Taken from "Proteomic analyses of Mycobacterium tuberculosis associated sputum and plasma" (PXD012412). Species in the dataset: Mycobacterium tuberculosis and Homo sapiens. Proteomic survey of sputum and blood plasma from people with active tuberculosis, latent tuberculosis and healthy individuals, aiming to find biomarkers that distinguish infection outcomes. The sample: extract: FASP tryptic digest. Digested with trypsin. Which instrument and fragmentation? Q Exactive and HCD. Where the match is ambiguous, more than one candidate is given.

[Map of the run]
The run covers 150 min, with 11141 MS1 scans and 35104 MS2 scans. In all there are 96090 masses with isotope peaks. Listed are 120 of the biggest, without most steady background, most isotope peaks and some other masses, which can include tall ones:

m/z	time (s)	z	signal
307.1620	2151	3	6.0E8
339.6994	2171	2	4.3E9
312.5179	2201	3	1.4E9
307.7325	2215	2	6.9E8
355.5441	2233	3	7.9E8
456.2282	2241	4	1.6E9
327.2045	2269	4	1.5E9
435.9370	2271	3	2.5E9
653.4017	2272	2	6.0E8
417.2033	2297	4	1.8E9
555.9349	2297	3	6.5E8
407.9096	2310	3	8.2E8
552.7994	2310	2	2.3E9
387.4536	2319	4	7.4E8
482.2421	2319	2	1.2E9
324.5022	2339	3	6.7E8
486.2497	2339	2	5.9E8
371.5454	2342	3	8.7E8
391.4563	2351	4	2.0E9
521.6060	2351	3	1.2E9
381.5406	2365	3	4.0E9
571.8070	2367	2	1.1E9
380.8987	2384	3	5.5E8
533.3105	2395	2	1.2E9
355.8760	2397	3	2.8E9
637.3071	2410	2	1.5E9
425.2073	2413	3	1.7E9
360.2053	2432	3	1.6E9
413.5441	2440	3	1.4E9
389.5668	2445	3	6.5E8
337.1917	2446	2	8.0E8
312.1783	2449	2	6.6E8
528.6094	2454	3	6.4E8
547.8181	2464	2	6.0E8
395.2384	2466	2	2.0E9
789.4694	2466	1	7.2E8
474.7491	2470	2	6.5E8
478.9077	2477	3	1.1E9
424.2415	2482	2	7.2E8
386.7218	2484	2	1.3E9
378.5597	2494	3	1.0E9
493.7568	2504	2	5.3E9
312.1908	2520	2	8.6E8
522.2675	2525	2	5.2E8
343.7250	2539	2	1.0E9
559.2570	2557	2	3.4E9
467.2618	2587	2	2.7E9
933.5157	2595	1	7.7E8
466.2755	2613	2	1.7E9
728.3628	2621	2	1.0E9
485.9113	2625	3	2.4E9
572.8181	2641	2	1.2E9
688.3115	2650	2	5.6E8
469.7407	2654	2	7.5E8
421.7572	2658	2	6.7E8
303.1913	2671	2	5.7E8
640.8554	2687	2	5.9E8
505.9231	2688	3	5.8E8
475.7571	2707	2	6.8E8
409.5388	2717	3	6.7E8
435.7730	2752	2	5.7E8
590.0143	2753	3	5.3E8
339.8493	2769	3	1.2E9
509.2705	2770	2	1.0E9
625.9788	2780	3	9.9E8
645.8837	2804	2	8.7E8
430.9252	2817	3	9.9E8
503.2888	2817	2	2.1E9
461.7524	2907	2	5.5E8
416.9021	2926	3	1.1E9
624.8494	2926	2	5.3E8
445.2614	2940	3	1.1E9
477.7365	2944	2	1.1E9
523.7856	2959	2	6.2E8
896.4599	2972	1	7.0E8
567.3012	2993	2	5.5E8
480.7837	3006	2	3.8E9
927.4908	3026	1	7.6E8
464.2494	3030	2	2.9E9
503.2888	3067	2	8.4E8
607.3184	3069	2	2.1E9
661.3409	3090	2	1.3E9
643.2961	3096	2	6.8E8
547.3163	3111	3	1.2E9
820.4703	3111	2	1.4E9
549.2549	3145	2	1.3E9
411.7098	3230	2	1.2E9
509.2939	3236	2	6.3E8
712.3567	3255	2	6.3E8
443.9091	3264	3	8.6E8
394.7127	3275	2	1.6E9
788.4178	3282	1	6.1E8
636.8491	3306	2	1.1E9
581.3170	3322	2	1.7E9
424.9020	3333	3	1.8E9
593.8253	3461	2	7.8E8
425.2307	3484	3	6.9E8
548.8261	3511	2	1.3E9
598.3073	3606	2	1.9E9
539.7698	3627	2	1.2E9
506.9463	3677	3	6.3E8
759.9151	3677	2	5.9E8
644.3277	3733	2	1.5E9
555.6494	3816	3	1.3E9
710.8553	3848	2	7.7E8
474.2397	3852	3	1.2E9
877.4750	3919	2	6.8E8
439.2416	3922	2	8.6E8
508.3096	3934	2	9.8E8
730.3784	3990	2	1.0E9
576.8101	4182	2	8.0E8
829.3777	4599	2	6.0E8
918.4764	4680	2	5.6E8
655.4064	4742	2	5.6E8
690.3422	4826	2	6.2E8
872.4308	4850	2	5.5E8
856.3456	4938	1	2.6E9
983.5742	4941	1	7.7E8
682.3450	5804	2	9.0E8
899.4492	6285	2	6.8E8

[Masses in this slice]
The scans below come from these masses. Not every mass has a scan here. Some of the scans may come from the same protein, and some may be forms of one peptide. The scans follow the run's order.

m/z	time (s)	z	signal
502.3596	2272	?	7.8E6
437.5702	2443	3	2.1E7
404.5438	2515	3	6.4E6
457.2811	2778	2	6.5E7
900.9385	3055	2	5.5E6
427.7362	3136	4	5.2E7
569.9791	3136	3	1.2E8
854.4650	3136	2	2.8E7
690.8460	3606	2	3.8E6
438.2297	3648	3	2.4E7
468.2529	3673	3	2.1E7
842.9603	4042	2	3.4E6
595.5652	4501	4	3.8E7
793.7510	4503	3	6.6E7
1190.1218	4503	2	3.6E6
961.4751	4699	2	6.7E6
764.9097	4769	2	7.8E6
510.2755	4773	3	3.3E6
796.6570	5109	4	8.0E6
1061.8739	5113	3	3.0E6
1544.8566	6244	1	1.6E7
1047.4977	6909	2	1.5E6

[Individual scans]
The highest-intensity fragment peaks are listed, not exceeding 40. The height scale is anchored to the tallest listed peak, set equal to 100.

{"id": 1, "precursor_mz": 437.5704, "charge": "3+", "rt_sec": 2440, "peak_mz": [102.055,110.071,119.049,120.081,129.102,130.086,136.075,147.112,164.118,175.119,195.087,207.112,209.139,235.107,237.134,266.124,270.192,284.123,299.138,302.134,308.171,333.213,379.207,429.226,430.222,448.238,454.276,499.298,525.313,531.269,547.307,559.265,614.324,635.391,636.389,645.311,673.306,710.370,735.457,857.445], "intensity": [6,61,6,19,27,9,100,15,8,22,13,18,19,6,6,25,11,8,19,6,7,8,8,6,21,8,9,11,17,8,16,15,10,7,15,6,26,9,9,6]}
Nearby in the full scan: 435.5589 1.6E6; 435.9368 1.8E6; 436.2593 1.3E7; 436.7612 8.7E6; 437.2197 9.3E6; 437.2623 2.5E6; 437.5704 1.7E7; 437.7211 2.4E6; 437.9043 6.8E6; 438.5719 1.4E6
Candidate peptides:
1. RLC[Carbamidomethyl]ENIAGHLK [near certain]
From: Catalase (CAT, P04040)
Ions assigned:
  102.055 Imm-E
  110.071 Imm-H
  129.102 y1-H2O+
  130.086 y1-NH3+
  147.112 y1+
  266.124 int. AGH
  270.192 b2+
  308.171 int. GHL
  379.207 int. IAGH
  430.222 b3+
  454.276 y4+
  525.313 y5+
  531.269 a4+
  559.265 b4+
  645.311 a5+
  673.306 b5+

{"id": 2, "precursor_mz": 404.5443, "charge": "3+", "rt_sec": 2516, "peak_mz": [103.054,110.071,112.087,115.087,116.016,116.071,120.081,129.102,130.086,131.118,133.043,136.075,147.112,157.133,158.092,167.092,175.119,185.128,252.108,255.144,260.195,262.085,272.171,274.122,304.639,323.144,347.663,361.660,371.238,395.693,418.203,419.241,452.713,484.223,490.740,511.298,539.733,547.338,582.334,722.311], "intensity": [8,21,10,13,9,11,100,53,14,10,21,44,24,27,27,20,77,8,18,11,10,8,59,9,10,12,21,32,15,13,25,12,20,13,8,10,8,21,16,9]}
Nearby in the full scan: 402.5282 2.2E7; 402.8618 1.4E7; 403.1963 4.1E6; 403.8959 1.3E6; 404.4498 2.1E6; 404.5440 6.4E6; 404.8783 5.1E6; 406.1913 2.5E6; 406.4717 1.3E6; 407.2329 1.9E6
Candidate peptides:
1. LC[Carbamidomethyl]ENIAGH[Carbamidomethyl]LK [toss-up]
From: Catalase (CAT, P04040), if the peptide is right
Ions assigned:
  110.071 Imm-H
  129.102 y1-H2O+
  130.086 y1-NH3+
  133.043 Imm-C(cam)
  147.112 y1+
  260.195 y2+
  274.122 b2+
  511.298 y4+
  582.334 y5+

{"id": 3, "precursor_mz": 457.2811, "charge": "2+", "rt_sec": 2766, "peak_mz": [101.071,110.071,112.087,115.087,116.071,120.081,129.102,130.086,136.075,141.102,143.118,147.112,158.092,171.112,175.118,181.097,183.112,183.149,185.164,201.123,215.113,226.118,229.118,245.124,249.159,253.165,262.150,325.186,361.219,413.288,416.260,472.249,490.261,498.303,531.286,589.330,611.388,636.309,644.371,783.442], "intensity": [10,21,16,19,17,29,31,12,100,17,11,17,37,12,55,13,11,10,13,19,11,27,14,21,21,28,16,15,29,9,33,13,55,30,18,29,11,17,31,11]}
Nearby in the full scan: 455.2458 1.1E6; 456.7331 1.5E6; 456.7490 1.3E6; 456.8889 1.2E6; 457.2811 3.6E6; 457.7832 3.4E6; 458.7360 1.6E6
Candidate peptides:
1. LRLDLAGR [near certain]
From: Actin, cytoplasmic 2 (ACTG1, P63261) (or a close relative)
Ions assigned:
  112.087 Imm-R-NH3
  158.092 y1-NH3+
  175.118 y1+
  215.113 y2-NH3+
  253.165 b2-NH3+
  361.219 b7-H2O++
  416.260 y4+
  498.303 b4+
  531.286 y5+
  611.388 b5+
  644.371 y6+
  783.442 y7-NH3+

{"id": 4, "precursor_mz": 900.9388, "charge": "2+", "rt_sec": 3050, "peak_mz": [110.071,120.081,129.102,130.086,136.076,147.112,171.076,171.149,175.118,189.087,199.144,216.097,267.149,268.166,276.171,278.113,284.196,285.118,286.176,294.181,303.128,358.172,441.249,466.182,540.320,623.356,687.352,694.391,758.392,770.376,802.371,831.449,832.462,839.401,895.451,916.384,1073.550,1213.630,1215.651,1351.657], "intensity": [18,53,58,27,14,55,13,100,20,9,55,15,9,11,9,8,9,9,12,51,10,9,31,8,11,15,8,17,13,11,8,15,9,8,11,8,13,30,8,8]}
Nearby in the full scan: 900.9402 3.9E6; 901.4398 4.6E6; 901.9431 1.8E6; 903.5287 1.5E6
Candidate peptides:
1. VVSTNYNQHAM[Oxidation]VFFK [near certain]
From: Neutrophil gelatinase-associated lipocalin (LCN2, P80188)
Ions assigned:
  110.071 Imm-H
  120.081 Imm-F
  129.102 y1-H2O+
  130.086 y1-NH3+
  136.076 Imm-Y
  147.112 y1+
  171.076 int. ST-H2O
  171.149 a2+
  189.087 int. ST
  199.144 b2+
  216.097 int. TN
  268.166 b3-H2O+
  276.171 y2-H2O+
  278.113 int. NY
  285.118 int. STN-H2O
  286.176 b3+
  294.181 y2+
  303.128 int. STN
  441.249 y3+
  540.320 y4+
  623.356 y5-CH4SO+
  687.352 y5+
  694.391 y6-CH4SO+
  758.392 y6+
  831.449 y7-CH4SO+
  895.451 y7+
  1073.550 y9-CH4SO+

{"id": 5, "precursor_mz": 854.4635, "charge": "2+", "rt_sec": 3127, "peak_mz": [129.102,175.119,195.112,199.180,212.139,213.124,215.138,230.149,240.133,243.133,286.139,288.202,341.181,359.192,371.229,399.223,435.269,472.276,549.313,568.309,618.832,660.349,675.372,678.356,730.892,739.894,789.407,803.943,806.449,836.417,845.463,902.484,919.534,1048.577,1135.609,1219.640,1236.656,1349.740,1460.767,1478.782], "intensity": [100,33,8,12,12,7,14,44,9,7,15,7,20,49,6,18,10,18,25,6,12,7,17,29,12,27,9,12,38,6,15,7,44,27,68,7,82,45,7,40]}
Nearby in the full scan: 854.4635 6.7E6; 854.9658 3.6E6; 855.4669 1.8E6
Candidate peptides:
1. TKELTSELKENFIR [near certain]
From: Neutrophil gelatinase-associated lipocalin (LCN2, P80188)
Ions assigned:
  175.119 y1+
  212.139 b2-H2O+
  213.124 b2-NH3+
  215.138 int. LT
  230.149 b2+
  243.133 int. EL
  288.202 y2+
  341.181 b3-H2O+
  359.192 b3+
  371.229 int. KEL
  435.269 y3+
  472.276 b4+
  549.313 y4+
  568.309 y9++
  618.832 y10++
  660.349 b6+
  675.372 y11++
  678.356 y5+
  730.892 y12-H2O++
  739.894 y12++
  803.943 y13++
  806.449 y6+
  845.463 parent-H2O++
  902.484 b8+
  919.534 y7+
  1048.577 y8+
  1135.609 y9+
  1219.640 y10-NH3+
  1236.656 y10+
  1349.740 y11+
  1460.767 y12-H2O+
  1478.782 y12+

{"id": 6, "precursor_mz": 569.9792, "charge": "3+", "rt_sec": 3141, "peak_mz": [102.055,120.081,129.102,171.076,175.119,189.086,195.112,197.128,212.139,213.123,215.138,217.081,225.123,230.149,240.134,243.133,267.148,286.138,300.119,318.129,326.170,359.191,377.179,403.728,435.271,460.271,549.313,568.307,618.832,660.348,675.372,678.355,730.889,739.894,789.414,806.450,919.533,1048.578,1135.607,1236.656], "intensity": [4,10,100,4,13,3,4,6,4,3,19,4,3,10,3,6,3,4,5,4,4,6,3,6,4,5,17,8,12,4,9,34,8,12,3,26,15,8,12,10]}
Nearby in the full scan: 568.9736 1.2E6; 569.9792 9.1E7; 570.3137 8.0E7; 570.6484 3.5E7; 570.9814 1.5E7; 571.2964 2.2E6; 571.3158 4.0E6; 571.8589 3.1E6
Same neutral mass as scan 5, in a different charge state and at about the same time. Shared peaks include that scan's y7+, y8+, y9+, y9++, y10+, y10++, y11++ and y12++.
Candidate peptides:
1. TKELTSELKENFIR [near certain]
From: Neutrophil gelatinase-associated lipocalin (LCN2, P80188)
Ions assigned:
  102.055 Imm-E
  120.081 Imm-F
  171.076 int. TS-H2O
  175.119 y1+
  189.086 int. TS
  197.128 int. LT-H2O
  212.139 b2-H2O+
  213.123 b2-NH3+
  215.138 int. LT
  217.081 int. SE
  225.123 int. EL-H2O
  230.149 b2+
  243.133 int. EL
  300.119 int. TSE-H2O
  318.129 int. TSE
  359.191 b3+
  403.728 y6++
  435.271 y3+
  460.271 y7++
  549.313 y4+
  568.307 y9++
  618.832 y10++
  675.372 y11++
  678.355 y5+
  730.889 y12-H2O++
  739.894 y12++
  806.450 y6+
  919.533 y7+
  1048.578 y8+
  1135.607 y9+
  1236.656 y10+

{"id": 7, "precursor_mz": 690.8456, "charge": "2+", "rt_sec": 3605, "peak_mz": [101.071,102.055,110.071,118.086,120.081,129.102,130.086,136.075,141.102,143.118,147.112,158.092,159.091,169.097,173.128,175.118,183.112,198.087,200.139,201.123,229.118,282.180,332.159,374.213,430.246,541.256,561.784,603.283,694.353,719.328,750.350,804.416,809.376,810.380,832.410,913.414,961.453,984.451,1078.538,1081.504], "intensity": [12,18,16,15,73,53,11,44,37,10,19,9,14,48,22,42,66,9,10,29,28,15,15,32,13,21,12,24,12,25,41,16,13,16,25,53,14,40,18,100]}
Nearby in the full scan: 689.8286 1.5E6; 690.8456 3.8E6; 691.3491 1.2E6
Candidate peptides:
1. VTVPAYFNDAQR [near certain]
From: Endoplasmic reticulum chaperone BiP (HSPA5, P11021)
Ions assigned:
  101.071 Imm-Q
  120.081 Imm-F
  136.075 Imm-Y
  141.102 int. PA-CO
  158.092 y1-NH3+
  169.097 int. PA
  173.128 a2+
  175.118 y1+
  183.112 b2-H2O+
  201.123 b2+
  282.180 b3-H2O+
  332.159 int. PAY
  374.213 y3+
  541.256 y9++
  603.283 y5+
  750.350 y6+
  913.414 y7+
  984.451 y8+
  1081.504 y9+

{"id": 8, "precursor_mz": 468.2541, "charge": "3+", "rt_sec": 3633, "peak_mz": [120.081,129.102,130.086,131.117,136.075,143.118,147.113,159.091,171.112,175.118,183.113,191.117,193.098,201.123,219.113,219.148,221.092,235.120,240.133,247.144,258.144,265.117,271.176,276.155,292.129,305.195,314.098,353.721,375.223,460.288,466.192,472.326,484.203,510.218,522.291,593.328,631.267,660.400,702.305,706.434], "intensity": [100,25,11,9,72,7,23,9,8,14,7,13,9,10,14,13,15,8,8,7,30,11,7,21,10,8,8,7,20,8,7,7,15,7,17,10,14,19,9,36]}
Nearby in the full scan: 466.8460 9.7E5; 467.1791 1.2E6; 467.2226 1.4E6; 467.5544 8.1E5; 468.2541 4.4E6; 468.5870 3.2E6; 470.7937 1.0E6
Candidate peptides:
1. YEGYALPHAILR [likely]
From: Actin, cytoplasmic 2 (ACTG1, P63261) (or a close relative), if the peptide is right
Ions assigned:
  136.075 Imm-Y
  175.118 y1+
  265.117 a2+
  271.176 y2-NH3+
  292.129 int. GYA
  305.195 y5++
  353.721 y6++
  472.326 y4+
  706.434 y6+

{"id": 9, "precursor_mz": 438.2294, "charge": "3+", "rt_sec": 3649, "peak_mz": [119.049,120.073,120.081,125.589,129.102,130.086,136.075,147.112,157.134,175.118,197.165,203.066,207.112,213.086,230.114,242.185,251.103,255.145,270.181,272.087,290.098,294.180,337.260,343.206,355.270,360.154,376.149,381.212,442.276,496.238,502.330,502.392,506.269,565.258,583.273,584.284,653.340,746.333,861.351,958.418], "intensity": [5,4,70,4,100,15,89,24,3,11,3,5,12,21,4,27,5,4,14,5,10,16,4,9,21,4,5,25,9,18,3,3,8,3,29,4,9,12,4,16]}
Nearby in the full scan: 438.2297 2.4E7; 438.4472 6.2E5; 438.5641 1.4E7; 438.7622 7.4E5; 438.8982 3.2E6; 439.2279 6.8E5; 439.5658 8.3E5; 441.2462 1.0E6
Candidate peptides:
1. IKIPDYSDSFK [near certain]
From: Bactericidal permeability-increasing protein (BPI, P17213)
Ions assigned:
  120.081 Imm-F
  129.102 y1-H2O+
  130.086 y1-NH3+
  136.075 Imm-Y
  147.112 y1+
  203.066 int. SD
  213.086 int. PD
  242.185 b2+
  251.103 int. YS
  272.087 int. SDS-H2O
  290.098 int. SDS
  294.180 y2+
  337.260 b3-H2O+
  355.270 b3+
  376.149 int. PDY
  381.212 y3+
  496.238 y4+
  565.258 y5-H2O+
  583.273 y5+
  746.333 y6+
  861.351 y7+
  958.418 y8+

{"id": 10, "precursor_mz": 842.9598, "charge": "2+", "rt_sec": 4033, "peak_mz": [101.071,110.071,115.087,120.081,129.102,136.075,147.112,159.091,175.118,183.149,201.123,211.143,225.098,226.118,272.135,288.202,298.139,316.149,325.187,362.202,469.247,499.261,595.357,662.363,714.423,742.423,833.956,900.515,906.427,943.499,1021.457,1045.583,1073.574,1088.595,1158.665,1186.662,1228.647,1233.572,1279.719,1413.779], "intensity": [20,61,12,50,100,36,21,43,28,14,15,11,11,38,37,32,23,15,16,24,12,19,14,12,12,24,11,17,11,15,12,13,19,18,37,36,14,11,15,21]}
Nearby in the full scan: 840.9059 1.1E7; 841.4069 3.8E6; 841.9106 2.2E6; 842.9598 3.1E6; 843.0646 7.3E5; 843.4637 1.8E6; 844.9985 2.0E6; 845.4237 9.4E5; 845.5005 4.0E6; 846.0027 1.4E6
Candidate peptides:
1. RDPILFPSFIHSQK [near certain]
From: Catalase (CAT, P04040)
Ions assigned:
  101.071 Imm-Q
  110.071 Imm-H
  120.081 Imm-F
  129.102 y1-H2O+
  147.112 y1+
  272.135 b2+
  362.202 y3+
  499.261 y4+
  595.357 b5+
  662.363 b11++
  714.423 a6+
  742.423 b6+
  833.956 parent-H2O++
  943.499 y8+
  1045.583 a9+
  1073.574 b9+
  1158.665 a10+
  1186.662 b10+
  1413.779 y12+

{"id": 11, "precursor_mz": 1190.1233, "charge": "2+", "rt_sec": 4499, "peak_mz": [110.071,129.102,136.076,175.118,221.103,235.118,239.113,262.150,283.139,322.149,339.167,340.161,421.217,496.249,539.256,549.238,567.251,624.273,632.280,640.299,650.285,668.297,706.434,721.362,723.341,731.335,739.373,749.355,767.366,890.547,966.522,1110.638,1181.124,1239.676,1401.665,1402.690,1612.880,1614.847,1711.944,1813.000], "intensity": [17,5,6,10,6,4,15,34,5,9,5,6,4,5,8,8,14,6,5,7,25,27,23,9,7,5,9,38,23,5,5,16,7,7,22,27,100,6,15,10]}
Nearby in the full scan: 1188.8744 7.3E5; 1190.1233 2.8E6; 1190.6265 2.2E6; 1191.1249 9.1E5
Candidate peptides:
1. GDGVTHTVPIYEGYALPHAILR [very likely]
From: Actin, cytoplasmic 2 (ACTG1, P63261) (or a close relative)
Ions assigned:
  110.071 Imm-H
  136.076 Imm-Y
  175.118 y1+
  221.103 int. TH-H2O
  235.118 int. PH
  239.113 int. TH
  322.149 int. THT-H2O
  340.161 int. THT
  539.256 a6+
  549.238 b6-H2O+
  567.251 b6+
  640.299 a7+
  650.285 b7-H2O+
  668.297 b7+
  706.434 y6+
  739.373 a8+
  749.355 b8-H2O+
  767.366 b8+
  890.547 y8+
  966.522 y17-H2O++
  1110.638 y10+
  1181.124 parent-H2O++
  1239.676 y11+
  1612.880 y14+
  1711.944 y15+
  1813.000 y16+

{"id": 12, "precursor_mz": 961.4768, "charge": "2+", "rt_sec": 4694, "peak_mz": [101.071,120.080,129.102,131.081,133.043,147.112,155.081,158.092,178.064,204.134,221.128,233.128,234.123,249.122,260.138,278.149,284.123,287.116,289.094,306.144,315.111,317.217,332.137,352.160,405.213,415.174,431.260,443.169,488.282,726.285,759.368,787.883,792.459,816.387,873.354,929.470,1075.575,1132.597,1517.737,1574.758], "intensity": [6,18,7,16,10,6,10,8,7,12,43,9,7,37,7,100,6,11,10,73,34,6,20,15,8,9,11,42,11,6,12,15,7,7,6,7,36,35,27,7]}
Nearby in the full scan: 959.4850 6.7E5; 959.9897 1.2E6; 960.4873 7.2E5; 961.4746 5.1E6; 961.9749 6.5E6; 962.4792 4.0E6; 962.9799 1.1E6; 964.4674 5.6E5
Candidate peptides:
1. [Carbamidomethyl]-TFVPGC[Carbamidomethyl]QPGEFTLGNIK [long shot]
From: Neutrophil gelatinase-associated lipocalin (LCN2, P80188), if the peptide is right
Ions assigned:
  101.071 Imm-Q
  120.080 Imm-F
  129.102 y1-H2O+
  131.081 a1+
  133.043 Imm-C(cam)
  147.112 y1+
  155.081 int. PG
  221.128 int. FT-CO
  249.122 int. FT
  278.149 a2+
  284.123 int. PGE
  289.094 int. C[Carbamidomethyl]Q
  306.144 b2+
  315.111 int. PGC[Carbamidomethyl]
  405.213 b3+
  431.260 y4+
  443.169 int. PGC[Carbamidomethyl]Q
  759.368 y14++
  792.459 y7+
  1075.575 y10+
  1517.737 y14+

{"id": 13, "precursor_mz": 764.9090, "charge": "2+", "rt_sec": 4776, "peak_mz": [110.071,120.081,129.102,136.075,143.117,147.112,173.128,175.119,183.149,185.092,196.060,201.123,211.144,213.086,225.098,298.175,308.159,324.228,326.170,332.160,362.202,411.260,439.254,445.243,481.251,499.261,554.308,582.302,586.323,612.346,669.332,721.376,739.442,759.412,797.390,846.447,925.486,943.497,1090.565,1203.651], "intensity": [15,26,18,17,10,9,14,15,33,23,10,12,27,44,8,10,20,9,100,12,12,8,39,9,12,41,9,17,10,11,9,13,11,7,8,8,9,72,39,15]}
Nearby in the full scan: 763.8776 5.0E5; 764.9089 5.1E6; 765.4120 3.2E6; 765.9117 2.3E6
Compared with scan 10, this peptide measures about 156.10 Da lighter. Recurring here: that scan's y1+, y3+, y4+ and y8+. Shifted by that mass: scan 10's b5+ to 439.254 (b4+ here), b6+ to 586.323 (b5+ here).
Candidate peptides:
1. DPILFPSFIHSQK [near certain]
From: Catalase (CAT, P04040)
Ions assigned:
  110.071 Imm-H
  120.081 Imm-F
  129.102 y1-H2O+
  147.112 y1+
  183.149 int. PI-CO
  185.092 a2+
  211.144 int. PI
  213.086 b2+
  225.098 int. HS
  298.175 a3+
  308.159 b3-H2O+
  324.228 int. PIL
  326.170 b3+
  332.160 int. FPS
  362.202 y3+
  411.260 a4+
  439.254 b4+
  445.243 int. LFPS
  481.251 y4-H2O+
  499.261 y4+
  582.302 int. PSFIH
  586.323 b5+
  612.346 y5+
  669.332 int. PSFIHS
  759.412 y6+
  846.447 y7+
  925.486 y8-H2O+
  943.497 y8+
  1090.565 y9+
  1203.651 y10+

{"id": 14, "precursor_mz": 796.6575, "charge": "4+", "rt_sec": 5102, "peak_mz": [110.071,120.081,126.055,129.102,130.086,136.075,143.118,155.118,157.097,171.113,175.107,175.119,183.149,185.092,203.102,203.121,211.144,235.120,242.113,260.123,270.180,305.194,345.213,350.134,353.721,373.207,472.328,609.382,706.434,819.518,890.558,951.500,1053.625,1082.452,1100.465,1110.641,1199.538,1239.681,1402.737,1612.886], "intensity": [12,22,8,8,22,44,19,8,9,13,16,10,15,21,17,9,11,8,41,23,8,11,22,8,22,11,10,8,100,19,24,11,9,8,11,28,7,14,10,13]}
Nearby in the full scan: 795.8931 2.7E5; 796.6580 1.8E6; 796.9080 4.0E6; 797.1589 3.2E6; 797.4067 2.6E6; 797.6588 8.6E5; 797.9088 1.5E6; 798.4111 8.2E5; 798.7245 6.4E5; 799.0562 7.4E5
Compared with scan 11, this peptide measures about 804.37 Da heavier. Shared peaks include that scan's y1+, y6+, y8+, y10+, y11+ and y14+.
Candidate peptides:
1. TTGIVMDSGDGVTHTVPIYEGYALPHAILR [very likely]
From: Actin, cytoplasmic 2 (ACTG1, P63261) (or a close relative)
Ions assigned:
  110.071 Imm-H
  129.102 int. GV-CO
  136.075 Imm-Y
  143.118 int. GI-CO
  157.097 int. GV
  171.113 int. GI
  175.107 a2+
  175.119 y1+
  183.149 int. PI-CO
  185.092 b2-H2O+
  203.102 b2+
  211.144 int. PI
  235.120 int. PH
  242.113 b3-H2O+
  260.123 b3+
  270.180 int. GIV
  305.194 y5++
  345.213 a4+
  350.134 int. YEG
  353.721 y6++
  373.207 b4+
  472.328 y4+
  609.382 y5+
  706.434 y6+
  819.518 y7+
  890.558 y8+
  1053.625 y9+
  1110.641 y10+
  1239.681 y11+
  1402.737 y12+
  1612.886 y14+

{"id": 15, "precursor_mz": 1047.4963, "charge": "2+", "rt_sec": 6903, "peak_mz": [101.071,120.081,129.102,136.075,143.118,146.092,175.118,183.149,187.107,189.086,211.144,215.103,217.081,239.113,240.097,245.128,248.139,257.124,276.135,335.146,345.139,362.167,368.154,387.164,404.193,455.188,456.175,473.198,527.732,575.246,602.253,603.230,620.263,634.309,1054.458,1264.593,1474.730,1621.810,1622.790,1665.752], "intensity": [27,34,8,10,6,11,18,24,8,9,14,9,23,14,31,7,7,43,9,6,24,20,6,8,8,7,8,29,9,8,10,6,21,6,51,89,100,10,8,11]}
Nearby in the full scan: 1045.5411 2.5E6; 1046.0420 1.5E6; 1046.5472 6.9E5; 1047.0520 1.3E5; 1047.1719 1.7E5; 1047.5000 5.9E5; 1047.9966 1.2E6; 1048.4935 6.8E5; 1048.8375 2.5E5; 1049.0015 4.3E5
Candidate peptides:
1. SEQQFPIPLPYC[Carbamidomethyl]WLC[Carbamidomethyl]R [near certain]
From: Pulmonary surfactant-associated protein B (SFTPB, P07988)
Ions assigned:
  101.071 Imm-Q
  120.081 Imm-F
  136.075 Imm-Y
  175.118 y1+
  183.149 int. PI-CO
  189.086 a2+
  211.144 int. PI
  217.081 b2+
  245.128 int. FP
  248.139 int. QF-CO
  257.124 int. QQ
  276.135 int. QF
  335.146 y2+
  345.139 b3+
  404.193 int. QQF
  455.188 b4-H2O+
  456.175 b4-NH3+
  473.198 b4+
  602.253 b5-H2O+
  620.263 b5+
  634.309 y4+
  1054.458 y7+
  1264.593 y9+
  1474.730 y11+
  1621.810 y12+

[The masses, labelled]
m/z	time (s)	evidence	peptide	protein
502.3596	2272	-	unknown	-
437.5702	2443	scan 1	RLC[Carbamidomethyl]ENIAGHLK	CAT
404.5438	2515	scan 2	LC[Carbamidomethyl]ENIAGH[Carbamidomethyl]LK (only a guess)	CAT, if the peptide is right
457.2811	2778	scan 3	LRLDLAGR	ACTG1 (or a close relative)
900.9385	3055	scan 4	VVSTNYNQHAM[Oxidation]VFFK	LCN2
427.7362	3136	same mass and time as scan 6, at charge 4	TKELTSELKENFIR	LCN2
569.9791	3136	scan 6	TKELTSELKENFIR	LCN2
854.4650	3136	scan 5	TKELTSELKENFIR	LCN2
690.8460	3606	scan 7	VTVPAYFNDAQR	HSPA5
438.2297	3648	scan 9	IKIPDYSDSFK	BPI
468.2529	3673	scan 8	YEGYALPHAILR (uncertain)	ACTG1 (or a close relative), if the peptide is right
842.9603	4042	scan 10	RDPILFPSFIHSQK	CAT
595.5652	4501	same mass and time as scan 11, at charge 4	GDGVTHTVPIYEGYALPHAILR	ACTG1 (or a close relative)
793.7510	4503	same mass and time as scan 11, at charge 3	GDGVTHTVPIYEGYALPHAILR	ACTG1 (or a close relative)
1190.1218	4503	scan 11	GDGVTHTVPIYEGYALPHAILR	ACTG1 (or a close relative)
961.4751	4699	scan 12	[Carbamidomethyl]-TFVPGC[Carbamidomethyl]QPGEFTLGNIK (only a guess)	LCN2, if the peptide is right
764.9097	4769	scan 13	DPILFPSFIHSQK	CAT
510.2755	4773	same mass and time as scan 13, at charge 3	DPILFPSFIHSQK	CAT
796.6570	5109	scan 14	TTGIVMDSGDGVTHTVPIYEGYALPHAILR	ACTG1 (or a close relative)
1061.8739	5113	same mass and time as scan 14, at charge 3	TTGIVMDSGDGVTHTVPIYEGYALPHAILR	ACTG1 (or a close relative)
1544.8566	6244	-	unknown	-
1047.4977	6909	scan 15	SEQQFPIPLPYC[Carbamidomethyl]WLC[Carbamidomethyl]R	SFTPB

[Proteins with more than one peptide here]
- Scans 1, 10 and 13: 3 peptides of Catalase (CAT, P04040). These scans cover residues 156-169 and 458-468 of its 527 residues. Scan 2 may belong here too.
- Scans 3, 11 and 14: 3 peptides of Actin, cytoplasmic 2 (ACTG1, P63261). These scans cover residues 148-183 of its 375 residues. Each could also come from a close relative. Scan 8 may belong here too.
- Scans 4, 5 and 6: 2 peptides of Neutrophil gelatinase-associated lipocalin (LCN2, P80188). These scans cover residues 130-144 and 161-174 of its 198 residues. Scan 12 may belong here too.